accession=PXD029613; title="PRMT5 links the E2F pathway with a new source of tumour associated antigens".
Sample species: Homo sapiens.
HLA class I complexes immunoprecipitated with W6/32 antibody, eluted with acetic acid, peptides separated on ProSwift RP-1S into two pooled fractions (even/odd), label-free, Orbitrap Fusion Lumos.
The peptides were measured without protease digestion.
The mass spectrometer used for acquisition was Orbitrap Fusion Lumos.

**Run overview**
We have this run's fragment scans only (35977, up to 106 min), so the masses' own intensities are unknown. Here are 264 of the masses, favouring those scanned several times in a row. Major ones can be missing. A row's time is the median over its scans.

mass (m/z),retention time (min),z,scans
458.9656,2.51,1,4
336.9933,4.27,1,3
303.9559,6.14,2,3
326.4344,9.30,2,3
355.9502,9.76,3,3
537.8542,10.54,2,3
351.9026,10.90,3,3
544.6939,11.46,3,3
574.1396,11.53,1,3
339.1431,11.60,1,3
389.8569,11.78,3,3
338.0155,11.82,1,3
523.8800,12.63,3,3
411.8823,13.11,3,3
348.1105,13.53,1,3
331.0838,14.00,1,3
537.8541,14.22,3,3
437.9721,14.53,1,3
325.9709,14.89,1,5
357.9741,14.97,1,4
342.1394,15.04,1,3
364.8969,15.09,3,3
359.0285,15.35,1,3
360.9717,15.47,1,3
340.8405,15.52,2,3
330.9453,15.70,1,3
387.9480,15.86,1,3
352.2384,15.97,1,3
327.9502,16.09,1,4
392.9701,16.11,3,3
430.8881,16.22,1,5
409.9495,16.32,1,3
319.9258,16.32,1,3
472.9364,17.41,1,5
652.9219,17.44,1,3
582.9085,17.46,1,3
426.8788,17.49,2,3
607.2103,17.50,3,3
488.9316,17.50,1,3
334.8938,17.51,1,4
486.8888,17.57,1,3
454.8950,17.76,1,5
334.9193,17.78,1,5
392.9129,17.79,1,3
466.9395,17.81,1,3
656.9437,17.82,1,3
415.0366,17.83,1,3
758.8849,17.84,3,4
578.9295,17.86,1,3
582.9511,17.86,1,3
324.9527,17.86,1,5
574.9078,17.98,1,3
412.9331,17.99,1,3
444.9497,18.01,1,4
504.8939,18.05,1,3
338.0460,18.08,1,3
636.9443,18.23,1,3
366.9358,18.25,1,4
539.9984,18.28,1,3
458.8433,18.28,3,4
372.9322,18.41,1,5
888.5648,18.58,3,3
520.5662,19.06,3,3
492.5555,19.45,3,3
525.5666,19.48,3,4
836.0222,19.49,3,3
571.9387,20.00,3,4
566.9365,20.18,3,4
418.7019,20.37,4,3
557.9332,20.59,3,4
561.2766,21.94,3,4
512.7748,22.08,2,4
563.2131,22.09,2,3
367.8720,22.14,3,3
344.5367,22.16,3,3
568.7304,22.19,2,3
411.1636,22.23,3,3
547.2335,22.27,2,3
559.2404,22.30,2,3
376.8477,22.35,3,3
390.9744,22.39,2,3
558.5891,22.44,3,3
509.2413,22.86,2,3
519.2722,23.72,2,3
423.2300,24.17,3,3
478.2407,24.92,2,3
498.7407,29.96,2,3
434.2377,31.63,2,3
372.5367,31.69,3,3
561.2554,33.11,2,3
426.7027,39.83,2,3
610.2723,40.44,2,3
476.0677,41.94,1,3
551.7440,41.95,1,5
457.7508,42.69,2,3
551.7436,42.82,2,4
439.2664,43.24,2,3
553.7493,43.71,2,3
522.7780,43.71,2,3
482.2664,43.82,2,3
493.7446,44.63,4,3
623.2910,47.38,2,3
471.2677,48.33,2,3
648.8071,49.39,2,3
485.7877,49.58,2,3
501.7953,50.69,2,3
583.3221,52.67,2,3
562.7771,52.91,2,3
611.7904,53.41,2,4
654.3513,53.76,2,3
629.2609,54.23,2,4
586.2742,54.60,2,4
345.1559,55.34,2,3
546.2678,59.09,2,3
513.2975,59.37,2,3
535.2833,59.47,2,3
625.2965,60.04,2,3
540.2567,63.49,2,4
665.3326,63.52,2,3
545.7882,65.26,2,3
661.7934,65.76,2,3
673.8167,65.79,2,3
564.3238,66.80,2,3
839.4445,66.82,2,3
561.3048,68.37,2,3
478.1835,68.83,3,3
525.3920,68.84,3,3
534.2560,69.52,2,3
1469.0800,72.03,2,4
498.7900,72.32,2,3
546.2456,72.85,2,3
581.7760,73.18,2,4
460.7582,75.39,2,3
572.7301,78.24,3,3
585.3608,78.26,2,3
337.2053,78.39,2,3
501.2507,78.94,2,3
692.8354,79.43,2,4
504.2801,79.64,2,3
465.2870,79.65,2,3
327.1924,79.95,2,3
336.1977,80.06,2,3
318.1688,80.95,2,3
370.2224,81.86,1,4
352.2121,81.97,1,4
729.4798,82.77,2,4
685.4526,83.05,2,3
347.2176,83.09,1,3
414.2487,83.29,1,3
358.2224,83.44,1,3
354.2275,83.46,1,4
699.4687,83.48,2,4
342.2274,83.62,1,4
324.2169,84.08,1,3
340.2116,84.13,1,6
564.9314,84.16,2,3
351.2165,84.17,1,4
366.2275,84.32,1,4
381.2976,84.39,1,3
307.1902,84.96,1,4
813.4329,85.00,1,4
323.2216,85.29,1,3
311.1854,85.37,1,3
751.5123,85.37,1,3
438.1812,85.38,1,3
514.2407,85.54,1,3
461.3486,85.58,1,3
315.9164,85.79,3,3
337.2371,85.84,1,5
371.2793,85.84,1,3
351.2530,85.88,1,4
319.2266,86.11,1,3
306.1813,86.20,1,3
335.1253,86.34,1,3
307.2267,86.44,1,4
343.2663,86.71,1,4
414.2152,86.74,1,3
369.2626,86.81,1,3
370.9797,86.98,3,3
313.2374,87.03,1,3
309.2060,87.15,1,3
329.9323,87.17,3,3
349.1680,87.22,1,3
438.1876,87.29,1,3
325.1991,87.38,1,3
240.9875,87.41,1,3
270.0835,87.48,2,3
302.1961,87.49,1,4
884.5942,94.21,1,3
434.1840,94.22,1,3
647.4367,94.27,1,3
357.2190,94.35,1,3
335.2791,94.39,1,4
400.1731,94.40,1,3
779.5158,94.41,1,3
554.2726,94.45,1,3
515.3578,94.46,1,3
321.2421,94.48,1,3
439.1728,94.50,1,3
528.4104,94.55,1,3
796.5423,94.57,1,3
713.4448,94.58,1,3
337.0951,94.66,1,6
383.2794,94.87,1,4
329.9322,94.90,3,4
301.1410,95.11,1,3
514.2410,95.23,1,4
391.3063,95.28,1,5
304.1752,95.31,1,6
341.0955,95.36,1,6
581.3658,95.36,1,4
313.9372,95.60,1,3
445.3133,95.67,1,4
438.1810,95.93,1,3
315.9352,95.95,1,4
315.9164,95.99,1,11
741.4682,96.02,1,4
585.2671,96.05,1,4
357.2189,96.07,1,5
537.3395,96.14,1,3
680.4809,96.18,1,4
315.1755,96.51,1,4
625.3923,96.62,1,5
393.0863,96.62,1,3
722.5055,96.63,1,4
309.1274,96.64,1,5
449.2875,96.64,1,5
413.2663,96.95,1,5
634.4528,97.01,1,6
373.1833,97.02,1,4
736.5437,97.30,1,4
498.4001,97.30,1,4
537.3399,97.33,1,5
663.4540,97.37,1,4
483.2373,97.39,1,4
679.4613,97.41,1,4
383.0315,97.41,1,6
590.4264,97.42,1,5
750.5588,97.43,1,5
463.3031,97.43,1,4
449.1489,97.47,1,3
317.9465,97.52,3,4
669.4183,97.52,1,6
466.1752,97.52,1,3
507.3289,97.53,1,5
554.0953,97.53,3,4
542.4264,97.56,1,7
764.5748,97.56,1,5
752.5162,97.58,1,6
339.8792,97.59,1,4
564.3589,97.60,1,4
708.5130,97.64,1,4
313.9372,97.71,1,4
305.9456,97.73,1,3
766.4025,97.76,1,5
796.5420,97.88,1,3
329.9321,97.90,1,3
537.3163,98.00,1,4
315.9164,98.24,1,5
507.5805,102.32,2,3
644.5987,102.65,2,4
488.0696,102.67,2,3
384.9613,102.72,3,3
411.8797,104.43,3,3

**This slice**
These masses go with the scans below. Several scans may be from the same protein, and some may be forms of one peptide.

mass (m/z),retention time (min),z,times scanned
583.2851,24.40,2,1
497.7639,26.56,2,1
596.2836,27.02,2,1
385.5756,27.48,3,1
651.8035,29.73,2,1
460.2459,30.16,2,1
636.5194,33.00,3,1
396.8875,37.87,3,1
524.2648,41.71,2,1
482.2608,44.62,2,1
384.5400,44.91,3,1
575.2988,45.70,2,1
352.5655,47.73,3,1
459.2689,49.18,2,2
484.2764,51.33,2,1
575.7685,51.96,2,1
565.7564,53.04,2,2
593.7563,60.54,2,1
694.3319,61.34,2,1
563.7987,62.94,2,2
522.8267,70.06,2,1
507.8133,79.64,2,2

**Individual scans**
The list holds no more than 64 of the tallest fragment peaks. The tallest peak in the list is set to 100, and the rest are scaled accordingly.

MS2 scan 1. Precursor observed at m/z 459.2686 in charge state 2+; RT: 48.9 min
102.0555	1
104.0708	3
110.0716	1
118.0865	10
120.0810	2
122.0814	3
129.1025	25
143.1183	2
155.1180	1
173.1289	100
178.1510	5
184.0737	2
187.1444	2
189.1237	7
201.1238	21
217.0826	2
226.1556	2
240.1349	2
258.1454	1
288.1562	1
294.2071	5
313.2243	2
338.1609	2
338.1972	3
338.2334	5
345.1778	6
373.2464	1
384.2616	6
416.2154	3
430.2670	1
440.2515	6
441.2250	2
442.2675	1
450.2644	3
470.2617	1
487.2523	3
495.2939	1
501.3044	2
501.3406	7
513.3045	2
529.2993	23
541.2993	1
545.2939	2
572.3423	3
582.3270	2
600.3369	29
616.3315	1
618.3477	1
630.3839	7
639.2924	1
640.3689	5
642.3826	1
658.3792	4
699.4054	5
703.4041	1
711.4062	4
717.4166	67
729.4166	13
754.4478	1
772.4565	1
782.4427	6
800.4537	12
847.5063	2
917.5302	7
Sequence: SLSEKLAAV (confident)
Fragment annotation:
102.0555	1 Imm-E
104.0708	3 ?
110.0716	1 ?
118.0865	10 y1
120.0810	2 ?
122.0814	3 ?
129.1025	25 ?
143.1183	2 ?
155.1180	1 ?
173.1289	100 a2
178.1510	5 ?
184.0737	2 ?
187.1444	2 ?
189.1237	7 y2
201.1238	21 b2
217.0826	2 int SE
226.1556	2 ?
240.1349	2 int EK-H2O
258.1454	1 int EK
288.1562	1 b3
294.2071	5 ?
313.2243	2 int KLA
338.1609	2 ?
338.1972	3 ?
338.2334	5 ?
345.1778	6 int SEK
373.2464	1 y4
384.2616	6 int KLAA
416.2154	3 ?
430.2670	1 ?
440.2515	6 ?
441.2250	2 ?
442.2675	1 int EKLA
450.2644	3 precursor-H2O(2+)
470.2617	1 ?
487.2523	3 ?
495.2939	1 ?
501.3044	2 ?
501.3406	7 y5
513.3045	2 ?
529.2993	23 ?
541.2993	1 ?
545.2939	2 b5
572.3423	3 ?
582.3270	2 ?
600.3369	29 ?
616.3315	1 ?
618.3477	1 ?
630.3839	7 y6
639.2924	1 ?
640.3689	5 b6-H2O
642.3826	1 ?
658.3792	4 b6
699.4054	5 y7-H2O
703.4041	1 ?
711.4062	4 b7-H2O
717.4166	67 y7
729.4166	13 b7
754.4478	1 ?
772.4565	1 a8
782.4427	6 b8-H2O
800.4537	12 b8
847.5063	2 ?
917.5302	7 precursor

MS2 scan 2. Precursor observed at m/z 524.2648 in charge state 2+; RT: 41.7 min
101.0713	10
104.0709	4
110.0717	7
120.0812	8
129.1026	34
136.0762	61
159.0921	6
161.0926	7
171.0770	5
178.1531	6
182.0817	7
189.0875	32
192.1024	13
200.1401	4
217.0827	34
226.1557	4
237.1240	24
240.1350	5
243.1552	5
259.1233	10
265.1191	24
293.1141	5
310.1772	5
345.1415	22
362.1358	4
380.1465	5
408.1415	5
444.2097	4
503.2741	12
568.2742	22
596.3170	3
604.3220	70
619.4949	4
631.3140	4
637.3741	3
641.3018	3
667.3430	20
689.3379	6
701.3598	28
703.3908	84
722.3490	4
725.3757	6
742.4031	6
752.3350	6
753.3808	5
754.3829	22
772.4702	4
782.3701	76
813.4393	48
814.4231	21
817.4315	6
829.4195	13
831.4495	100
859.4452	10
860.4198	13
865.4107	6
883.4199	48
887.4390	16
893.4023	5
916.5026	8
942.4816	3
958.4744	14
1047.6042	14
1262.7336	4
Sequence: SEQVTRWAA (confident)
Fragment annotation:
101.0713	10 Imm-Q
104.0709	4 ?
110.0717	7 ?
120.0812	8 ?
129.1026	34 ?
136.0762	61 ?
159.0921	6 Imm-W
161.0926	7 y2
171.0770	5 ?
178.1531	6 ?
182.0817	7 ?
189.0875	32 a2
192.1024	13 ?
200.1401	4 ?
217.0827	34 b2
226.1557	4 ?
237.1240	24 ?
240.1350	5 ?
243.1552	5 ?
259.1233	10 ?
265.1191	24 ?
293.1141	5 ?
310.1772	5 ?
345.1415	22 b3
362.1358	4 ?
380.1465	5 ?
408.1415	5 ?
444.2097	4 b4
503.2741	12 y4
568.2742	22 ?
596.3170	3 ?
604.3220	70 y5
619.4949	4 ?
631.3140	4 ?
637.3741	3 ?
641.3018	3 ?
667.3430	20 ?
689.3379	6 ?
701.3598	28 b6
703.3908	84 y6
722.3490	4 ?
725.3757	6 ?
742.4031	6 ?
752.3350	6 ?
753.3808	5 ?
754.3829	22 ?
772.4702	4 ?
782.3701	76 ?
813.4393	48 y7-H2O
814.4231	21 y7-NH3
817.4315	6 ?
829.4195	13 ?
831.4495	100 y7
859.4452	10 a7
860.4198	13 ?
865.4107	6 ?
883.4199	48 ?
887.4390	16 b7
893.4023	5 ?
916.5026	8 ?
942.4816	3 y8-H2O
958.4744	14 b8
1047.6042	14 ?
1262.7336	4 ?

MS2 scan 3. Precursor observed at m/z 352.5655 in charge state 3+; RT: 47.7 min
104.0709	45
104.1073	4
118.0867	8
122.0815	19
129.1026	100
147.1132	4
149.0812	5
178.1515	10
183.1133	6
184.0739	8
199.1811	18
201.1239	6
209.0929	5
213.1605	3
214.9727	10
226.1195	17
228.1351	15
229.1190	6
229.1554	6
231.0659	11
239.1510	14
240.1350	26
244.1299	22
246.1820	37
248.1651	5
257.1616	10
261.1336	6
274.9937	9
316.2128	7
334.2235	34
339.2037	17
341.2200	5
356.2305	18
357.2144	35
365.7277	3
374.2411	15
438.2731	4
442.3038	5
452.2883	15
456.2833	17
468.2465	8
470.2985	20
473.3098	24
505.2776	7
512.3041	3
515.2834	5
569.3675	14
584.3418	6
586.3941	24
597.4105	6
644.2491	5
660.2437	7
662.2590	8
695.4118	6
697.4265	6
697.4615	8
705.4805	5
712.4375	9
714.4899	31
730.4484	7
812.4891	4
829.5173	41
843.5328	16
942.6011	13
Sequence: ILDKIVQKV (confident)
Fragment annotation:
104.0709	45 ?
104.1073	4 ?
118.0867	8 y1
122.0815	19 ?
129.1026	100 ?
147.1132	4 ?
149.0812	5 ?
178.1515	10 ?
183.1133	6 ?
184.0739	8 ?
199.1811	18 a2
201.1239	6 ?
209.0929	5 ?
213.1605	3 ?
214.9727	10 ?
226.1195	17 ?
228.1351	15 ?
229.1190	6 ?
229.1554	6 y2-NH3
231.0659	11 ?
239.1510	14 ?
240.1350	26 ?
244.1299	22 ?
246.1820	37 y2
248.1651	5 ?
257.1616	10 ?
261.1336	6 ?
274.9937	9 ?
316.2128	7 ?
334.2235	34 ?
339.2037	17 ?
341.2200	5 int IVQ
356.2305	18 y3-H2O
357.2144	35 y3-NH3
365.7277	3 ?
374.2411	15 y3
438.2731	4 ?
442.3038	5 a4
452.2883	15 b4-H2O
456.2833	17 y4-NH3
468.2465	8 ?
470.2985	20 b4
473.3098	24 y4
505.2776	7 ?
512.3041	3 ?
515.2834	5 ?
569.3675	14 y5-NH3
584.3418	6 ?
586.3941	24 y5
597.4105	6 ?
644.2491	5 ?
660.2437	7 ?
662.2590	8 ?
695.4118	6 ?
697.4265	6 ?
697.4615	8 y6-NH3
705.4805	5 ?
712.4375	9 ?
714.4899	31 y6
730.4484	7 ?
812.4891	4 y7-NH3
829.5173	41 y7
843.5328	16 ?
942.6011	13 y8

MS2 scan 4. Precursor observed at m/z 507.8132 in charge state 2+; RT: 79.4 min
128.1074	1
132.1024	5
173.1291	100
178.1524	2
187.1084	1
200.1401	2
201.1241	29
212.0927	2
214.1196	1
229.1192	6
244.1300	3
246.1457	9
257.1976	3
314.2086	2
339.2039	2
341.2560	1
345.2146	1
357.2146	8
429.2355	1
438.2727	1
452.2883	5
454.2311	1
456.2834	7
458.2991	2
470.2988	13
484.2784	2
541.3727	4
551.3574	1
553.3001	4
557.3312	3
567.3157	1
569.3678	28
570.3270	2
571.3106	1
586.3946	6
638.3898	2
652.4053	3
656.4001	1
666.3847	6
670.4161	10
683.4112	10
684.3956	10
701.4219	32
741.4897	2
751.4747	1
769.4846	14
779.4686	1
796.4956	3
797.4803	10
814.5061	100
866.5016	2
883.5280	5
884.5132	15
Sequence: SIIDKLVNI (confident)
Fragment annotation:
128.1074	1 ?
132.1024	5 y1
173.1291	100 a2
178.1524	2 ?
187.1084	1 ?
200.1401	2 ?
201.1241	29 b2
212.0927	2 ?
214.1196	1 int VN
229.1192	6 y2-NH3
244.1300	3 int DK
246.1457	9 y2
257.1976	3 ?
314.2086	2 b3
339.2039	2 ?
341.2560	1 int KLV
345.2146	1 y3
357.2146	8 int IDK
429.2355	1 b4
438.2727	1 ?
452.2883	5 ?
454.2311	1 ?
456.2834	7 int DKLV
458.2991	2 y4
470.2988	13 int IIDK
484.2784	2 ?
541.3727	4 ?
551.3574	1 ?
553.3001	4 ?
557.3312	3 b5
567.3157	1 ?
569.3678	28 y5-NH3
570.3270	2 ?
571.3106	1 ?
586.3946	6 y5
638.3898	2 ?
652.4053	3 b6-H2O
656.4001	1 ?
666.3847	6 ?
670.4161	10 b6
683.4112	10 y6-H2O
684.3956	10 y6-NH3
701.4219	32 y6
741.4897	2 a7
751.4747	1 b7-H2O
769.4846	14 b7
779.4686	1 ?
796.4956	3 y7-H2O
797.4803	10 y7-NH3
814.5061	100 y7
866.5016	2 b8-NH3
883.5280	5 b8
884.5132	15 ?

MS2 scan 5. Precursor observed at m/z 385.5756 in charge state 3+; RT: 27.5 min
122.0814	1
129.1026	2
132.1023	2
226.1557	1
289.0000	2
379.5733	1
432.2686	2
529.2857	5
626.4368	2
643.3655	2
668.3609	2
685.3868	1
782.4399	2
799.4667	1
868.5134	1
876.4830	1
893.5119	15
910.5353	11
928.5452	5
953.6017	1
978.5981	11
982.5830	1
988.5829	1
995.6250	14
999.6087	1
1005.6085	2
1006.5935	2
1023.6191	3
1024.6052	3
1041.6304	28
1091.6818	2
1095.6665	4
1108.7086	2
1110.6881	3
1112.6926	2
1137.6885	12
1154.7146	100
Sequence: RRTDRPKIL (confident)
Fragment annotation:
122.0814	1 ?
129.1026	2 ?
132.1023	2 y1
226.1557	1 ?
289.0000	2 ?
379.5733	1 precursor-H2O(3+)
432.2686	2 ?
529.2857	5 b4
626.4368	2 y5
643.3655	2 ?
668.3609	2 b5-NH3
685.3868	1 b5
782.4399	2 b6
799.4667	1 ?
868.5134	1 ?
876.4830	1 ?
893.5119	15 b7-NH3
910.5353	11 b7
928.5452	5 ?
953.6017	1 ?
978.5981	11 ?
982.5830	1 ?
988.5829	1 ?
995.6250	14 a8
999.6087	1 ?
1005.6085	2 b8-H2O
1006.5935	2 b8-NH3
1023.6191	3 b8
1024.6052	3 ?
1041.6304	28 ?
1091.6818	2 ?
1095.6665	4 ?
1108.7086	2 ?
1110.6881	3 ?
1112.6926	2 ?
1137.6885	12 ?
1154.7146	100 precursor

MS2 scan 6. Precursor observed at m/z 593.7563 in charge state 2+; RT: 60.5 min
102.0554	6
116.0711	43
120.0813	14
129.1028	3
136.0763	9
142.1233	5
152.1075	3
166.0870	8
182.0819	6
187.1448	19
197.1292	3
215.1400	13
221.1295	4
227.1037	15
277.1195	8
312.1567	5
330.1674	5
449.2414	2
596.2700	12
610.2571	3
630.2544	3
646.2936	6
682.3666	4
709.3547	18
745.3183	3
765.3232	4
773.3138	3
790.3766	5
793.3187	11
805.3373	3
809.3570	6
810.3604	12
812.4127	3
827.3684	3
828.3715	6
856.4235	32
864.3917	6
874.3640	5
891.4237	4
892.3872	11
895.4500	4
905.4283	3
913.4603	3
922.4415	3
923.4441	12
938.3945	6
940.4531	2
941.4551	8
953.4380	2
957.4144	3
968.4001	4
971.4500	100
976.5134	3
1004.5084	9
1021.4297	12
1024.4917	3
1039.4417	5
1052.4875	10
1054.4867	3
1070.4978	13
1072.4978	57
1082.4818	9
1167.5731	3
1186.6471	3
Sequence: FTEDHYVEF (confident)
Fragment annotation:
102.0554	6 Imm-E
116.0711	43 ?
120.0813	14 Imm-F
129.1028	3 ?
136.0763	9 Imm-Y
142.1233	5 ?
152.1075	3 ?
166.0870	8 y1
182.0819	6 ?
187.1448	19 ?
197.1292	3 ?
215.1400	13 ?
221.1295	4 a2
227.1037	15 ?
277.1195	8 y2-H2O
312.1567	5 ?
330.1674	5 ?
449.2414	2 ?
596.2700	12 ?
610.2571	3 ?
630.2544	3 b5
646.2936	6 ?
682.3666	4 ?
709.3547	18 ?
745.3183	3 ?
765.3232	4 a6
773.3138	3 ?
790.3766	5 ?
793.3187	11 b6
805.3373	3 ?
809.3570	6 y6
810.3604	12 ?
812.4127	3 ?
827.3684	3 ?
828.3715	6 ?
856.4235	32 ?
864.3917	6 a7
874.3640	5 ?
891.4237	4 ?
892.3872	11 b7
895.4500	4 ?
905.4283	3 ?
913.4603	3 ?
922.4415	3 ?
923.4441	12 ?
938.3945	6 y7
940.4531	2 ?
941.4551	8 ?
953.4380	2 ?
957.4144	3 ?
968.4001	4 ?
971.4500	100 ?
976.5134	3 ?
1004.5084	9 ?
1021.4297	12 b8
1024.4917	3 ?
1039.4417	5 y8
1052.4875	10 ?
1054.4867	3 ?
1070.4978	13 ?
1072.4978	57 ?
1082.4818	9 ?
1167.5731	3 ?
1186.6471	3 ?
Apparently also in the isolation window: LTDFIREEY/2 at m/z 593.29, with y1 182.0819, b2 215.1400, b3 330.1674, y4 596.2700, y5 709.3547, y6 856.4235, y7 971.4500, b8 1004.5084, y8 1072.4978

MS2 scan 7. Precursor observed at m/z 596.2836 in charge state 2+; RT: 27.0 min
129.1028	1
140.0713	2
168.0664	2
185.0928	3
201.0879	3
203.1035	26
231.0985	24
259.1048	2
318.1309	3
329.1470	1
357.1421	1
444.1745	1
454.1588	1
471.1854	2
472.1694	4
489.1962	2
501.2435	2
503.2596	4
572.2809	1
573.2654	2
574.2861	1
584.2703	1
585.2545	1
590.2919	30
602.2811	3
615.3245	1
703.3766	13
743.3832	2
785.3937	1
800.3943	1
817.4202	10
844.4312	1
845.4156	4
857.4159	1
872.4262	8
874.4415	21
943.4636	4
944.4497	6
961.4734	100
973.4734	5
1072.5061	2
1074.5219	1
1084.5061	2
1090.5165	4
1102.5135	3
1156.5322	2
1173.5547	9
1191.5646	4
Sequence: TESGNISRQEA (confident)
Fragment annotation:
129.1028	1 ?
140.0713	2 ?
168.0664	2 ?
185.0928	3 ?
201.0879	3 y2-H2O
203.1035	26 a2
231.0985	24 b2
259.1048	2 int SGN
318.1309	3 b3
329.1470	1 y3-H2O
357.1421	1 b4-H2O
444.1745	1 ?
454.1588	1 ?
471.1854	2 b5-H2O
472.1694	4 b5-NH3
489.1962	2 b5
501.2435	2 int SRQE
503.2596	4 y4
572.2809	1 y5-H2O
573.2654	2 y5-NH3
574.2861	1 a6
584.2703	1 b6-H2O
585.2545	1 b6-NH3
590.2919	30 y5
602.2811	3 b6
615.3245	1 ?
703.3766	13 y6
743.3832	2 ?
785.3937	1 ?
800.3943	1 y7-NH3
817.4202	10 y7
844.4312	1 ?
845.4156	4 b8
857.4159	1 y8-NH3
872.4262	8 ?
874.4415	21 y8
943.4636	4 y9-H2O
944.4497	6 y9-NH3
961.4734	100 y9
973.4734	5 b9
1072.5061	2 y10-H2O
1074.5219	1 a10
1084.5061	2 b10-H2O
1090.5165	4 y10
1102.5135	3 b10
1156.5322	2 ?
1173.5547	9 ?
1191.5646	4 precursor

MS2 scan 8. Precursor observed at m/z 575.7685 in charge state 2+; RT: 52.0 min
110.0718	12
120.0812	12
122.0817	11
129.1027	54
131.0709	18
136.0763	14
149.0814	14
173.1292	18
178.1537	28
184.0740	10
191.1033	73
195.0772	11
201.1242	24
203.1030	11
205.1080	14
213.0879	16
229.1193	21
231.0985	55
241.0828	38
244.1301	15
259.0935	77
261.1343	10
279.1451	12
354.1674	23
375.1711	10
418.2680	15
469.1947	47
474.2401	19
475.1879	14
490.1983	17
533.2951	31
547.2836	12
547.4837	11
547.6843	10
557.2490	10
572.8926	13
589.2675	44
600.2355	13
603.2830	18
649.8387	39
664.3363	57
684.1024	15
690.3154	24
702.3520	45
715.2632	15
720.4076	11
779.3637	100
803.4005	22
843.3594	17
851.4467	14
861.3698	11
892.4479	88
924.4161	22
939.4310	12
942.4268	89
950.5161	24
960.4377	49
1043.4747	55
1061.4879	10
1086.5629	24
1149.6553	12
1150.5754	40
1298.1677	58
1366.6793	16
Sequence: EELDMDKVTA (confident)
Fragment annotation:
110.0718	12 ?
120.0812	12 ?
122.0817	11 ?
129.1027	54 ?
131.0709	18 ?
136.0763	14 ?
149.0814	14 ?
173.1292	18 int VT-CO
178.1537	28 ?
184.0740	10 ?
191.1033	73 y2
195.0772	11 ?
201.1242	24 int VT
203.1030	11 ?
205.1080	14 ?
213.0879	16 ?
229.1193	21 int LD
231.0985	55 a2
241.0828	38 b2-H2O
244.1301	15 int DK
259.0935	77 b2
261.1343	10 ?
279.1451	12 ?
354.1674	23 b3-H2O
375.1711	10 int MDK
418.2680	15 y4
469.1947	47 b4-H2O
474.2401	19 int MDKV
475.1879	14 int LDMD
490.1983	17 int DMDK
533.2951	31 y5
547.2836	12 ?
547.4837	11 ?
547.6843	10 ?
557.2490	10 ?
572.8926	13 ?
589.2675	44 ?
600.2355	13 b5-H2O
603.2830	18 ?
649.8387	39 ?
664.3363	57 y6
684.1024	15 ?
690.3154	24 ?
702.3520	45 ?
715.2632	15 b6-H2O
720.4076	11 ?
779.3637	100 y7
803.4005	22 ?
843.3594	17 b7-H2O
851.4467	14 ?
861.3698	11 b7
892.4479	88 y8
924.4161	22 ?
939.4310	12 ?
942.4268	89 b8-H2O
950.5161	24 ?
960.4377	49 b8
1043.4747	55 b9-H2O
1061.4879	10 b9
1086.5629	24 ?
1149.6553	12 ?
1150.5754	40 ?
1298.1677	58 ?
1366.6793	16 ?

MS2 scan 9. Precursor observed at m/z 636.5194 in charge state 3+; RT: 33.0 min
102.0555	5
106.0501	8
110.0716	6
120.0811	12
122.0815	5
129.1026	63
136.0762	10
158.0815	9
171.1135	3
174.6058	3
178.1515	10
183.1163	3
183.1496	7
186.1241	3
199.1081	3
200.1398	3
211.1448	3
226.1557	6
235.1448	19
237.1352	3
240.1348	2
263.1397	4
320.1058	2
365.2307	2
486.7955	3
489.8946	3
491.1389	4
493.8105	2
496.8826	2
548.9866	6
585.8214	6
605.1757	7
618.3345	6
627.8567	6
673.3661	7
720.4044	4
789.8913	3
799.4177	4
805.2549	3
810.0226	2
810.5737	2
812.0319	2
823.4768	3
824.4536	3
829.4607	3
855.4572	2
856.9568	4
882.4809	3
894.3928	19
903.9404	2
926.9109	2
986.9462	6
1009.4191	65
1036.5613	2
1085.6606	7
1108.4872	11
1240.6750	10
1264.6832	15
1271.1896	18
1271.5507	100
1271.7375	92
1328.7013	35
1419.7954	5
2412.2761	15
Sequence: no reliable match

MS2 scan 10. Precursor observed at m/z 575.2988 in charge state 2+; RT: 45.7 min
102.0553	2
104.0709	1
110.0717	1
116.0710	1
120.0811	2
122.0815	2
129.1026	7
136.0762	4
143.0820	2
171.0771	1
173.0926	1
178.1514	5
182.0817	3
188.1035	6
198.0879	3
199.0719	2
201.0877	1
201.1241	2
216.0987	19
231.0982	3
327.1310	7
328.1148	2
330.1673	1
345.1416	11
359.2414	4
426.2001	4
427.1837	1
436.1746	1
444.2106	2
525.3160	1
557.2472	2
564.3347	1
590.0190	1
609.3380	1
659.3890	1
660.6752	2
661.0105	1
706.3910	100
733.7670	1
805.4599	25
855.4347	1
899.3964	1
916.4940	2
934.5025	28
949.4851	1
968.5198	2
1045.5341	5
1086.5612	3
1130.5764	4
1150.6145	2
Sequence: NTEVPARSLY (confident)
Fragment annotation:
102.0553	2 Imm-E
104.0709	1 ?
110.0717	1 ?
116.0710	1 ?
120.0811	2 ?
122.0815	2 ?
129.1026	7 ?
136.0762	4 Imm-Y
143.0820	2 ?
171.0771	1 ?
173.0926	1 ?
178.1514	5 ?
182.0817	3 y1
188.1035	6 a2
198.0879	3 b2-H2O
199.0719	2 b2-NH3
201.0877	1 ?
201.1241	2 int SL
216.0987	19 b2
231.0982	3 int TE
327.1310	7 b3-H2O
328.1148	2 b3-NH3
330.1673	1 int TEV
345.1416	11 b3
359.2414	4 ?
426.2001	4 b4-H2O
427.1837	1 b4-NH3
436.1746	1 ?
444.2106	2 b4
525.3160	1 int PARSL
557.2472	2 ?
564.3347	1 ?
590.0190	1 ?
609.3380	1 y5
659.3890	1 ?
660.6752	2 ?
661.0105	1 ?
706.3910	100 y6
733.7670	1 ?
805.4599	25 y7
855.4347	1 b8
899.3964	1 ?
916.4940	2 y8-H2O
934.5025	28 y8
949.4851	1 ?
968.5198	2 b9
1045.5341	5 ?
1086.5612	3 ?
1130.5764	4 ?
1150.6145	2 ?

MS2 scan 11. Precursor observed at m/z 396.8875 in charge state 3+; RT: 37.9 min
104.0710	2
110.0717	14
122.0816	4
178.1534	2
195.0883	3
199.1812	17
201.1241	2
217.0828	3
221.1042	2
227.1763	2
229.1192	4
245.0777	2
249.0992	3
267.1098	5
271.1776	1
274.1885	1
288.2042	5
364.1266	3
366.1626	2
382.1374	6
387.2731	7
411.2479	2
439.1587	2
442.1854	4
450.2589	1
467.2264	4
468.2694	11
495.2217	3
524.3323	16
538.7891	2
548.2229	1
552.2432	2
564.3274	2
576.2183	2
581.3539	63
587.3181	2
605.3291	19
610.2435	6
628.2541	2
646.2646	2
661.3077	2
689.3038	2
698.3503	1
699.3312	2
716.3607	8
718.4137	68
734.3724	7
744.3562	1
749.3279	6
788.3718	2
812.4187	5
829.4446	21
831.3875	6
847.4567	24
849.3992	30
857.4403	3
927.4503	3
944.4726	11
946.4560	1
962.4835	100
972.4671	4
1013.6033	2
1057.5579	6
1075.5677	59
Sequence: LLDEHGHVRI (probable)
Fragment annotation:
104.0710	2 ?
110.0717	14 Imm-H
122.0816	4 ?
178.1534	2 ?
195.0883	3 int HG
199.1812	17 a2
201.1241	2 int LD-CO
217.0828	3 int DE-CO
221.1042	2 ?
227.1763	2 b2
229.1192	4 int LD
245.0777	2 int DE
249.0992	3 int EH-H2O
267.1098	5 int EH
271.1776	1 y2-NH3
274.1885	1 ?
288.2042	5 y2
364.1266	3 int DEH-H2O
366.1626	2 ?
382.1374	6 int DEH
387.2731	7 y3
411.2479	2 ?
439.1587	2 int DEHG
442.1854	4 ?
450.2589	1 int GHVR
467.2264	4 ?
468.2694	11 ?
495.2217	3 int LDEH
524.3323	16 y4
538.7891	2 ?
548.2229	1 ?
552.2432	2 ?
564.3274	2 y5-NH3
576.2183	2 ?
581.3539	63 y5
587.3181	2 ?
605.3291	19 ?
610.2435	6 ?
628.2541	2 ?
646.2646	2 ?
661.3077	2 ?
689.3038	2 ?
698.3503	1 ?
699.3312	2 ?
716.3607	8 ?
718.4137	68 y6
734.3724	7 ?
744.3562	1 ?
749.3279	6 ?
788.3718	2 ?
812.4187	5 ?
829.4446	21 y7-H2O
831.3875	6 ?
847.4567	24 y7
849.3992	30 ?
857.4403	3 ?
927.4503	3 ?
944.4726	11 y8-H2O
946.4560	1 ?
962.4835	100 y8
972.4671	4 ?
1013.6033	2 ?
1057.5579	6 b9
1075.5677	59 y9

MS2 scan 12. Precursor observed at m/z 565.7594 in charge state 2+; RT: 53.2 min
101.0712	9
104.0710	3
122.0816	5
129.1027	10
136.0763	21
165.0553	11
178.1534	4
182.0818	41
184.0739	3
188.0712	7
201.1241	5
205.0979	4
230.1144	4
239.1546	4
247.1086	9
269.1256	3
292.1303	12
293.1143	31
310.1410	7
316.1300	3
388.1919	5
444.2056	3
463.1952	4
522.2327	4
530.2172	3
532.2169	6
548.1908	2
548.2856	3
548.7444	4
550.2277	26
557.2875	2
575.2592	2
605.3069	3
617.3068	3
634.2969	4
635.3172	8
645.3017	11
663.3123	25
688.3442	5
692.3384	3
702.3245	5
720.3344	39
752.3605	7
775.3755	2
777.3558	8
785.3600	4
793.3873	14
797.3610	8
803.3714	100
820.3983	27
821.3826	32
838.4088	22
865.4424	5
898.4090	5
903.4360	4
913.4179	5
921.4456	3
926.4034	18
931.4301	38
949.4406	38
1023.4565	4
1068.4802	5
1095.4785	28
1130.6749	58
Sequence: no reliable match

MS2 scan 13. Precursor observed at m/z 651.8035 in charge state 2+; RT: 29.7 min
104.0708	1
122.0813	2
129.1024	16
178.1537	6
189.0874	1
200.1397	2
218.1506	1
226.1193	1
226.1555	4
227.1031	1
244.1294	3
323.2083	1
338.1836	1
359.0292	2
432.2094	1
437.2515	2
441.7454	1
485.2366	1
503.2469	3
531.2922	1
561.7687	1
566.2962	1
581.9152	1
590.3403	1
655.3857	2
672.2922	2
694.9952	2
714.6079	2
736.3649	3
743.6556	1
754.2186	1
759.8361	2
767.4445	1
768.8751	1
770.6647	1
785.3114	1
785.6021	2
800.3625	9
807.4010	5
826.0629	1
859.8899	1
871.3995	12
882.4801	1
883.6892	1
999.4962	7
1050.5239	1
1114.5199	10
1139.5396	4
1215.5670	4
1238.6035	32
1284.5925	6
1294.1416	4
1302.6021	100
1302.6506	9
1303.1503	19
Sequence: STDKASM[Oxidation]EVRY (confident)
Fragment annotation:
104.0708	1 ?
122.0813	2 ?
129.1024	16 ?
178.1537	6 ?
189.0874	1 b2
200.1397	2 ?
218.1506	1 ?
226.1193	1 ?
226.1555	4 ?
227.1031	1 ?
244.1294	3 ?
323.2083	1 ?
338.1836	1 y2
359.0292	2 ?
432.2094	1 b4
437.2515	2 y3
441.7454	1 ?
485.2366	1 b5-H2O
503.2469	3 b5
531.2922	1 ?
561.7687	1 ?
566.2962	1 y4
581.9152	1 ?
590.3403	1 ?
655.3857	2 ?
672.2922	2 ?
694.9952	2 ?
714.6079	2 ?
736.3649	3 y6-CH4SO
743.6556	1 ?
754.2186	1 ?
759.8361	2 ?
767.4445	1 ?
768.8751	1 ?
770.6647	1 ?
785.3114	1 ?
785.6021	2 ?
800.3625	9 y6
807.4010	5 y7-CH4SO
826.0629	1 ?
859.8899	1 ?
871.3995	12 y7
882.4801	1 ?
883.6892	1 ?
999.4962	7 y8
1050.5239	1 y9-CH4SO
1114.5199	10 y9
1139.5396	4 ?
1215.5670	4 y10
1238.6035	32 ?
1284.5925	6 ?
1294.1416	4 ?
1302.6021	100 precursor
1302.6506	9 ?
1303.1503	19 ?

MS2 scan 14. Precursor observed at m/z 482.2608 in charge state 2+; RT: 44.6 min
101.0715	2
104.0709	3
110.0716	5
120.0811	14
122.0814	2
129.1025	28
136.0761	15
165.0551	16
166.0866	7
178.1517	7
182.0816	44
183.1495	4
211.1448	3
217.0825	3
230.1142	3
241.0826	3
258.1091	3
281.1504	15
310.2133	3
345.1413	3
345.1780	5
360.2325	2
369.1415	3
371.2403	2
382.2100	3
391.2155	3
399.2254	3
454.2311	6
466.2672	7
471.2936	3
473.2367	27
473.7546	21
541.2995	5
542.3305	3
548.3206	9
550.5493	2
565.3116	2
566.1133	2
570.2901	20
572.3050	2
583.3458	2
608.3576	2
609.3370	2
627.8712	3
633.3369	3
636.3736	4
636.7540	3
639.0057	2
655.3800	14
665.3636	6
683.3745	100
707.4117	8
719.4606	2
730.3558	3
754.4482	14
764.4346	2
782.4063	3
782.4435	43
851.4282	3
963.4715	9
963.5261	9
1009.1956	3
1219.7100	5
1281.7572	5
Sequence: QESKLPVY (likely); alternatively QESKPLVY (unlikely)
Two adjacent residues could be the other way round.
Fragment annotation under the best match:
101.0715	2 a1
104.0709	3 ?
110.0716	5 ?
120.0811	14 ?
122.0814	2 ?
129.1025	28 ?
136.0761	15 Imm-Y
165.0551	16 ?
166.0866	7 ?
178.1517	7 ?
182.0816	44 y1
183.1495	4 int LP-CO
211.1448	3 int LP
217.0825	3 int ES
230.1142	3 a2
241.0826	3 b2-NH3
258.1091	3 b2
281.1504	15 y2
310.2133	3 int LPV
345.1413	3 b3
345.1780	5 int ESK
360.2325	2 ?
369.1415	3 ?
371.2403	2 ?
382.2100	3 ?
391.2155	3 ?
399.2254	3 ?
454.2311	6 ?
466.2672	7 ?
471.2936	3 ?
473.2367	27 b4
473.7546	21 ?
541.2995	5 ?
542.3305	3 ?
548.3206	9 ?
550.5493	2 ?
565.3116	2 ?
566.1133	2 ?
570.2901	20 ?
572.3050	2 ?
583.3458	2 ?
608.3576	2 ?
609.3370	2 ?
627.8712	3 ?
633.3369	3 ?
636.3736	4 ?
636.7540	3 ?
639.0057	2 ?
655.3800	14 a6
665.3636	6 b6-H2O
683.3745	100 b6
707.4117	8 ?
719.4606	2 ?
730.3558	3 ?
754.4482	14 a7
764.4346	2 b7-H2O
782.4063	3 ?
782.4435	43 b7
851.4282	3 ?
963.4715	9 ?
963.5261	9 ?
1009.1956	3 ?
1219.7100	5 ?
1281.7572	5 ?

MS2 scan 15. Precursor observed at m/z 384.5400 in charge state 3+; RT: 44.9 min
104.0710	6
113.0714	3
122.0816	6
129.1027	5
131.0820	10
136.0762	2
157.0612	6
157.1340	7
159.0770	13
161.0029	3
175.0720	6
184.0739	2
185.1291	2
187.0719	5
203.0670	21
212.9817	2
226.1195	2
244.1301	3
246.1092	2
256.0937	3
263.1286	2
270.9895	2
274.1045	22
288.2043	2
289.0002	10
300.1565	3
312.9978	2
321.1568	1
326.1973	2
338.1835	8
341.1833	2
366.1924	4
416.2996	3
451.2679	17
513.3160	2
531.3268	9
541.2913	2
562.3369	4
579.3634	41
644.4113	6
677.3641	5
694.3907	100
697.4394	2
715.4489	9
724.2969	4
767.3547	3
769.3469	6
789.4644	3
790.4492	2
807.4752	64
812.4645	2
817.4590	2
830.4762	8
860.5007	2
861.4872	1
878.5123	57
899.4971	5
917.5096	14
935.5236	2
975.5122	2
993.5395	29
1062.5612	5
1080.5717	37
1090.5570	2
Sequence: ASDALDKIRY (confident)
Fragment annotation:
104.0710	6 ?
113.0714	3 ?
122.0816	6 ?
129.1027	5 ?
131.0820	10 a2
136.0762	2 Imm-Y
157.0612	6 ?
157.1340	7 int AL-CO
159.0770	13 b2
161.0029	3 ?
175.0720	6 int SD-CO
184.0739	2 ?
185.1291	2 int AL
187.0719	5 int DA
203.0670	21 int SD
212.9817	2 ?
226.1195	2 ?
244.1301	3 int DK
246.1092	2 a3
256.0937	3 b3-H2O
263.1286	2 ?
270.9895	2 ?
274.1045	22 b3
288.2043	2 ?
289.0002	10 ?
300.1565	3 int DAL
312.9978	2 ?
321.1568	1 y2-NH3
326.1973	2 ?
338.1835	8 y2
341.1833	2 ?
366.1924	4 ?
416.2996	3 ?
451.2679	17 y3
513.3160	2 int DKIR
531.3268	9 ?
541.2913	2 ?
562.3369	4 y4-NH3
579.3634	41 y4
644.4113	6 ?
677.3641	5 y5-NH3
694.3907	100 y5
697.4394	2 ?
715.4489	9 ?
724.2969	4 ?
767.3547	3 ?
769.3469	6 ?
789.4644	3 y6-H2O
790.4492	2 y6-NH3
807.4752	64 y6
812.4645	2 ?
817.4590	2 ?
830.4762	8 ?
860.5007	2 y7-H2O
861.4872	1 y7-NH3
878.5123	57 y7
899.4971	5 ?
917.5096	14 ?
935.5236	2 ?
975.5122	2 ?
993.5395	29 y8
1062.5612	5 y9-H2O
1080.5717	37 y9
1090.5570	2 ?

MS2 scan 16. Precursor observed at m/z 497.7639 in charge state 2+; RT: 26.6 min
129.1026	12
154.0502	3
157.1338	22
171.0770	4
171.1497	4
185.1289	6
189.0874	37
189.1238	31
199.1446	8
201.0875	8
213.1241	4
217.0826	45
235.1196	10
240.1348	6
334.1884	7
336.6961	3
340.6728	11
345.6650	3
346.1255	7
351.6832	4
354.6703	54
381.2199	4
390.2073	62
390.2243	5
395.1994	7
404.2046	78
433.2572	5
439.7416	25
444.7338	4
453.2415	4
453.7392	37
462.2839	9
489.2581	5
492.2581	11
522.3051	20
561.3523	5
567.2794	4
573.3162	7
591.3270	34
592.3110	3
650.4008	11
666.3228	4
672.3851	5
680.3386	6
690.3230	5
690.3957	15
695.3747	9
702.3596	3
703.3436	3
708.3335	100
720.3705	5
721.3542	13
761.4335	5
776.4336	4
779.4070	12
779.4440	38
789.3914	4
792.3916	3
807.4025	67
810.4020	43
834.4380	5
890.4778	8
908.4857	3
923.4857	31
Sequence: ALDKKGYEA (confident)
Fragment annotation:
129.1026	12 ?
154.0502	3 ?
157.1338	22 a2
171.0770	4 ?
171.1497	4 ?
185.1289	6 b2
189.0874	37 ?
189.1238	31 ?
199.1446	8 ?
201.0875	8 y2-H2O
213.1241	4 ?
217.0826	45 ?
235.1196	10 ?
240.1348	6 ?
334.1884	7 ?
336.6961	3 ?
340.6728	11 ?
345.6650	3 ?
346.1255	7 ?
351.6832	4 ?
354.6703	54 ?
381.2199	4 ?
390.2073	62 ?
390.2243	5 ?
395.1994	7 ?
404.2046	78 ?
433.2572	5 ?
439.7416	25 ?
444.7338	4 ?
453.2415	4 b8(2+)
453.7392	37 ?
462.2839	9 ?
489.2581	5 ?
492.2581	11 ?
522.3051	20 ?
561.3523	5 ?
567.2794	4 y5
573.3162	7 ?
591.3270	34 ?
592.3110	3 ?
650.4008	11 ?
666.3228	4 ?
672.3851	5 ?
680.3386	6 ?
690.3230	5 ?
690.3957	15 ?
695.3747	9 y6
702.3596	3 ?
703.3436	3 ?
708.3335	100 ?
720.3705	5 ?
721.3542	13 ?
761.4335	5 ?
776.4336	4 b7
779.4070	12 ?
779.4440	38 ?
789.3914	4 ?
792.3916	3 y7-H2O
807.4025	67 ?
810.4020	43 y7
834.4380	5 ?
890.4778	8 ?
908.4857	3 ?
923.4857	31 y8
Apparently also in the isolation window: SEEKPHVVA/2 at m/z 498.26, with y2 189.1238, b2 217.0826, b3 346.1255, y5 522.3051, y6 650.4008, b6 708.3335, y7 779.4440, b7 807.4025, y8 908.4857

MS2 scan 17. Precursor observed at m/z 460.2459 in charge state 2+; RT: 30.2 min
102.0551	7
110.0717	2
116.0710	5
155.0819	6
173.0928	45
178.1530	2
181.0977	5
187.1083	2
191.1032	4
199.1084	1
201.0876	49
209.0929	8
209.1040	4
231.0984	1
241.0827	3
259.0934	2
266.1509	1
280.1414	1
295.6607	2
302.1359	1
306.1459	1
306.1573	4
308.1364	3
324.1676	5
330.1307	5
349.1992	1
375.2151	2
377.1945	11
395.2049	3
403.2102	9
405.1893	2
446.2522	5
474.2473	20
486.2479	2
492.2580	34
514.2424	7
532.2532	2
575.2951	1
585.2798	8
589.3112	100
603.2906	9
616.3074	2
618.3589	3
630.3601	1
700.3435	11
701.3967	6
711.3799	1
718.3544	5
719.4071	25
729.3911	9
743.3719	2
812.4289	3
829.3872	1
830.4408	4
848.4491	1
Sequence: AETSRALTA (confident)
Fragment annotation:
102.0551	7 Imm-E
110.0717	2 ?
116.0710	5 ?
155.0819	6 ?
173.0928	45 a2
178.1530	2 ?
181.0977	5 ?
187.1083	2 ?
191.1032	4 y2
199.1084	1 ?
201.0876	49 b2
209.0929	8 ?
209.1040	4 ?
231.0984	1 ?
241.0827	3 ?
259.0934	2 ?
266.1509	1 ?
280.1414	1 ?
295.6607	2 ?
302.1359	1 b3
306.1459	1 ?
306.1573	4 ?
308.1364	3 ?
324.1676	5 ?
330.1307	5 ?
349.1992	1 ?
375.2151	2 ?
377.1945	11 ?
395.2049	3 ?
403.2102	9 ?
405.1893	2 ?
446.2522	5 ?
474.2473	20 ?
486.2479	2 ?
492.2580	34 ?
514.2424	7 ?
532.2532	2 ?
575.2951	1 ?
585.2798	8 ?
589.3112	100 ?
603.2906	9 ?
616.3074	2 b6
618.3589	3 y6
630.3601	1 ?
700.3435	11 ?
701.3967	6 y7-H2O
711.3799	1 b7-H2O
718.3544	5 ?
719.4071	25 y7
729.3911	9 b7
743.3719	2 ?
812.4289	3 b8-H2O
829.3872	1 ?
830.4408	4 b8
848.4491	1 y8
Apparently also in the isolation window: AEEPPAHAP/2 at m/z 459.72, with y1 116.0710, y2 187.1083, y3 324.1676, b3 330.1307, y4 395.2049, y5 492.2580, y6 589.3112, y7 718.3544

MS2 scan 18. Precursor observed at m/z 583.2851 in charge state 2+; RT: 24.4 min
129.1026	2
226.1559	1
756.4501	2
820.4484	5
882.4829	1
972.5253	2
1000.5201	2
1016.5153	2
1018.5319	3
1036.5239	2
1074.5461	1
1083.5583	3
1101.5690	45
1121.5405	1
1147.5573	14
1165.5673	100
Sequence: ETDRRTLQM[Oxidation] (probable)
Fragment annotation:
129.1026	2 ?
226.1559	1 ?
756.4501	2 y6-CH4SO
820.4484	5 y6
882.4829	1 ?
972.5253	2 a8
1000.5201	2 b8
1016.5153	2 ?
1018.5319	3 ?
1036.5239	2 y8
1074.5461	1 ?
1083.5583	3 ?
1101.5690	45 ?
1121.5405	1 ?
1147.5573	14 ?
1165.5673	100 precursor

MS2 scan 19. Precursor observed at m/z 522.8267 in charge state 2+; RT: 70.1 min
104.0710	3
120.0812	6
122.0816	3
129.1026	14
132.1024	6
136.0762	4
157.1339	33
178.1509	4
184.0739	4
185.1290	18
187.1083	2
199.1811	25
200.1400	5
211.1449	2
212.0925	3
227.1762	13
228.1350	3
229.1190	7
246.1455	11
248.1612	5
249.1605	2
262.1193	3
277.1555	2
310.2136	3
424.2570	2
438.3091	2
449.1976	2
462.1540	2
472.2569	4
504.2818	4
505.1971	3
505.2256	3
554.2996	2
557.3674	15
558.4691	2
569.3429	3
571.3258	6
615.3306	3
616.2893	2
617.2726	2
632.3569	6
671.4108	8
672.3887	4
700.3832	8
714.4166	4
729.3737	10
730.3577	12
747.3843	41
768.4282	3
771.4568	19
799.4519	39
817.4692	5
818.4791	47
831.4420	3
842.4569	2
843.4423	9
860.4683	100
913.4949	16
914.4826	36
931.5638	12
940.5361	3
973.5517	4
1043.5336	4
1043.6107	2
Sequence: LLFNPLVKT (probable)
Fragment annotation:
104.0710	3 ?
120.0812	6 Imm-F
122.0816	3 ?
129.1026	14 ?
132.1024	6 ?
136.0762	4 ?
157.1339	33 ?
178.1509	4 ?
184.0739	4 ?
185.1290	18 ?
187.1083	2 ?
199.1811	25 a2
200.1400	5 ?
211.1449	2 ?
212.0925	3 ?
227.1762	13 b2
228.1350	3 ?
229.1190	7 ?
246.1455	11 ?
248.1612	5 y2
249.1605	2 ?
262.1193	3 ?
277.1555	2 ?
310.2136	3 int PLV
424.2570	2 int NPLV
438.3091	2 int PLVK
449.1976	2 ?
462.1540	2 ?
472.2569	4 int LFNP
504.2818	4 ?
505.1971	3 ?
505.2256	3 ?
554.2996	2 ?
557.3674	15 y5
558.4691	2 ?
569.3429	3 ?
571.3258	6 ?
615.3306	3 ?
616.2893	2 ?
617.2726	2 ?
632.3569	6 ?
671.4108	8 y6
672.3887	4 ?
700.3832	8 ?
714.4166	4 ?
729.3737	10 ?
730.3577	12 ?
747.3843	41 ?
768.4282	3 ?
771.4568	19 ?
799.4519	39 ?
817.4692	5 ?
818.4791	47 y7
831.4420	3 ?
842.4569	2 ?
843.4423	9 ?
860.4683	100 ?
913.4949	16 ?
914.4826	36 ?
931.5638	12 y8
940.5361	3 ?
973.5517	4 ?
1043.5336	4 ?
1043.6107	2 ?
Apparently also in the isolation window: ALIDRMVNL/2 at m/z 522.80, with y1 132.1024, b2 185.1290, y2 246.1455, b5 569.3429, y5 632.3569, b6 700.3832, y6 747.3843, b7 799.4519, y7 860.4683, b8 913.4949, y8 973.5517

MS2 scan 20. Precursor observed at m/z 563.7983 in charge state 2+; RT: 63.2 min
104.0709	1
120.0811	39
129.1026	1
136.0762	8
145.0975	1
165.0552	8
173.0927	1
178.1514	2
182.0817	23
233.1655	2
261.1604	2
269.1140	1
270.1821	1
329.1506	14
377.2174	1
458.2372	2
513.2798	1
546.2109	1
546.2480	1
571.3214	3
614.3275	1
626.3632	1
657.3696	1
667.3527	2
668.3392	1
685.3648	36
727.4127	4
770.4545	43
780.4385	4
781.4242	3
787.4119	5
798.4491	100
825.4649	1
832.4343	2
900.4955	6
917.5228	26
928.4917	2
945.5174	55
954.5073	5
Sequence: ATERINLFY (confident)
Fragment annotation:
104.0709	1 ?
120.0811	39 Imm-F
129.1026	1 ?
136.0762	8 Imm-Y
145.0975	1 a2
165.0552	8 ?
173.0927	1 b2
178.1514	2 ?
182.0817	23 y1
233.1655	2 int LF-CO
261.1604	2 int LF
269.1140	1 ?
270.1821	1 ?
329.1506	14 y2
377.2174	1 ?
458.2372	2 b4
513.2798	1 int ERIN
546.2109	1 ?
546.2480	1 ?
571.3214	3 b5
614.3275	1 ?
626.3632	1 ?
657.3696	1 a6
667.3527	2 b6-H2O
668.3392	1 b6-NH3
685.3648	36 b6
727.4127	4 ?
770.4545	43 a7
780.4385	4 b7-H2O
781.4242	3 b7-NH3
787.4119	5 ?
798.4491	100 b7
825.4649	1 y6
832.4343	2 ?
900.4955	6 ?
917.5228	26 a8
928.4917	2 b8-NH3
945.5174	55 b8
954.5073	5 y7

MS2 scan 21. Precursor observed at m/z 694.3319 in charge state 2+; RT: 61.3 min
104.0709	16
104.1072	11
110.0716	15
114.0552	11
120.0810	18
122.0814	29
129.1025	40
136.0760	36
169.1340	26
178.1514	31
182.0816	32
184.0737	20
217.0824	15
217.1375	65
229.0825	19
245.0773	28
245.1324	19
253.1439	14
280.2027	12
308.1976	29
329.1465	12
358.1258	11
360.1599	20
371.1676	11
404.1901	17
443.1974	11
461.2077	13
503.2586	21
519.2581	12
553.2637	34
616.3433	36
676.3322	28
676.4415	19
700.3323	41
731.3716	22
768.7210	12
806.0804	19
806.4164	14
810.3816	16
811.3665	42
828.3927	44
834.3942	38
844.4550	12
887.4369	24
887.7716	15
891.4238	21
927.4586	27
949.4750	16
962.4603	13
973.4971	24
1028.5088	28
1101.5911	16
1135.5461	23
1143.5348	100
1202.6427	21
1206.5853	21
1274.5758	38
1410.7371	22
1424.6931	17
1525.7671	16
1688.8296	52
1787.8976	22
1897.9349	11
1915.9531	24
Sequence: IMDTVQFGKDAY (confident)
Fragment annotation:
104.0709	16 ?
104.1072	11 ?
110.0716	15 ?
114.0552	11 ?
120.0810	18 Imm-F
122.0814	29 ?
129.1025	40 ?
136.0760	36 Imm-Y
169.1340	26 ?
178.1514	31 ?
182.0816	32 y1
184.0737	20 ?
217.0824	15 int DT
217.1375	65 a2
229.0825	19 ?
245.0773	28 ?
245.1324	19 b2
253.1439	14 ?
280.2027	12 ?
308.1976	29 ?
329.1465	12 ?
358.1258	11 ?
360.1599	20 b3
371.1676	11 ?
404.1901	17 ?
443.1974	11 b4-H2O
461.2077	13 b4
503.2586	21 ?
519.2581	12 ?
553.2637	34 y5
616.3433	36 ?
676.3322	28 ?
676.4415	19 ?
700.3323	41 y6
731.3716	22 ?
768.7210	12 ?
806.0804	19 ?
806.4164	14 ?
810.3816	16 y7-H2O
811.3665	42 y7-NH3
828.3927	44 y7
834.3942	38 ?
844.4550	12 ?
887.4369	24 ?
887.7716	15 ?
891.4238	21 ?
927.4586	27 y8
949.4750	16 ?
962.4603	13 ?
973.4971	24 ?
1028.5088	28 y9
1101.5911	16 ?
1135.5461	23 b10
1143.5348	100 y10
1202.6427	21 ?
1206.5853	21 b11
1274.5758	38 y11
1410.7371	22 ?
1424.6931	17 ?
1525.7671	16 ?
1688.8296	52 ?
1787.8976	22 ?
1897.9349	11 ?
1915.9531	24 ?

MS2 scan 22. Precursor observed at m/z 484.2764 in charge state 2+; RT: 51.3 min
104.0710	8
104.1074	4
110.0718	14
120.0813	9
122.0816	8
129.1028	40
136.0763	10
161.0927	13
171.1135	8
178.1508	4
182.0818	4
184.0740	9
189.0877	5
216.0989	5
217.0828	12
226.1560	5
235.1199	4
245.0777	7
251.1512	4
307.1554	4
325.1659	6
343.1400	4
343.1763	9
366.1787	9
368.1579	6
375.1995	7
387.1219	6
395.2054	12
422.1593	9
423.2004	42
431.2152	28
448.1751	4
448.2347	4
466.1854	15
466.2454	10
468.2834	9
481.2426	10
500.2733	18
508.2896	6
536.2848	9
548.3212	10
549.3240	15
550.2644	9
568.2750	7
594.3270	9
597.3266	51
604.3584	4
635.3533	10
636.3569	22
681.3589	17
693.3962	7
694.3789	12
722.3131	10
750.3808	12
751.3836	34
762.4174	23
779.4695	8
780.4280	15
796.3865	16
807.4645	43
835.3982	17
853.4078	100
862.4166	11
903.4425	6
Sequence: KLEPEAPAL (unlikely)
Fragment annotation:
104.0710	8 ?
104.1074	4 ?
110.0718	14 ?
120.0813	9 ?
122.0816	8 ?
129.1028	40 ?
136.0763	10 ?
161.0927	13 ?
171.1135	8 ?
178.1508	4 ?
182.0818	4 ?
184.0740	9 ?
189.0877	5 ?
216.0989	5 ?
217.0828	12 ?
226.1560	5 ?
235.1199	4 ?
245.0777	7 ?
251.1512	4 ?
307.1554	4 ?
325.1659	6 ?
343.1400	4 ?
343.1763	9 ?
366.1787	9 ?
368.1579	6 ?
375.1995	7 ?
387.1219	6 ?
395.2054	12 ?
422.1593	9 ?
423.2004	42 ?
431.2152	28 ?
448.1751	4 ?
448.2347	4 ?
466.1854	15 ?
466.2454	10 ?
468.2834	9 b4
481.2426	10 ?
500.2733	18 y5
508.2896	6 ?
536.2848	9 ?
548.3212	10 ?
549.3240	15 ?
550.2644	9 ?
568.2750	7 ?
594.3270	9 ?
597.3266	51 b5
604.3584	4 ?
635.3533	10 ?
636.3569	22 ?
681.3589	17 ?
693.3962	7 ?
694.3789	12 ?
722.3131	10 ?
750.3808	12 ?
751.3836	34 ?
762.4174	23 ?
779.4695	8 ?
780.4280	15 ?
796.3865	16 ?
807.4645	43 ?
835.3982	17 ?
853.4078	100 ?
862.4166	11 ?
903.4425	6 ?

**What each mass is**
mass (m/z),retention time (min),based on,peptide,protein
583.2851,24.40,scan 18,ETDRRTLQM[Oxidation],NDUFA13
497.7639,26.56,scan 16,ALDKKGYEA,PYGL
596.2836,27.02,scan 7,TESGNISRQEA,NSUN2
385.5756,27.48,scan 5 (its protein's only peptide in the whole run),RRTDRPKIL,AHDC1 (rests on one peptide)
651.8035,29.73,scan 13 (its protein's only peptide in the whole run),STDKASM[Oxidation]EVRY,HJURP (rests on one peptide)
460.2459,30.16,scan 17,AETSRALTA,DZIP3
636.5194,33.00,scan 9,no label,-
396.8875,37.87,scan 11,LLDEHGHVRI,GRK2
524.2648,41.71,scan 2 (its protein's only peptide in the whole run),SEQVTRWAA,GABPA (rests on one peptide)
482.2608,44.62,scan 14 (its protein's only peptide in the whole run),QESKLPVY (uncertain),"ANK3, if the peptide is right (rests on one peptide)"
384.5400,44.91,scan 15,ASDALDKIRY,HSP90AB1 (or a close relative)
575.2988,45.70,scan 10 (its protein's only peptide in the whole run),NTEVPARSLY,PTPRS (rests on one peptide)
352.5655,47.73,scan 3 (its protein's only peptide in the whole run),ILDKIVQKV,FBXO25 (rests on one peptide)
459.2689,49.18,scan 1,SLSEKLAAV,NCK1
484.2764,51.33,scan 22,KLEPEAPAL (only a guess),"RPAP1, if the peptide is right"
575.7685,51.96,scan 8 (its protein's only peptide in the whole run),EELDMDKVTA,ZNF704 (rests on one peptide)
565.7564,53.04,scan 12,no label,-
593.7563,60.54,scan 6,FTEDHYVEF,DCAF1
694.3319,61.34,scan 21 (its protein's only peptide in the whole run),IMDTVQFGKDAY,APOOL (rests on one peptide)
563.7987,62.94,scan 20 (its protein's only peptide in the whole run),ATERINLFY,MYH15 (rests on one peptide)
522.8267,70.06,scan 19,LLFNPLVKT,KITLG
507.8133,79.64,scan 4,SIIDKLVNI,KITLG

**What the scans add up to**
- Scans 4 and 19: 2 peptides of Kit ligand (KITLG, P21583). These scans cover residues 17-25 and 99-107 of its 273 residues.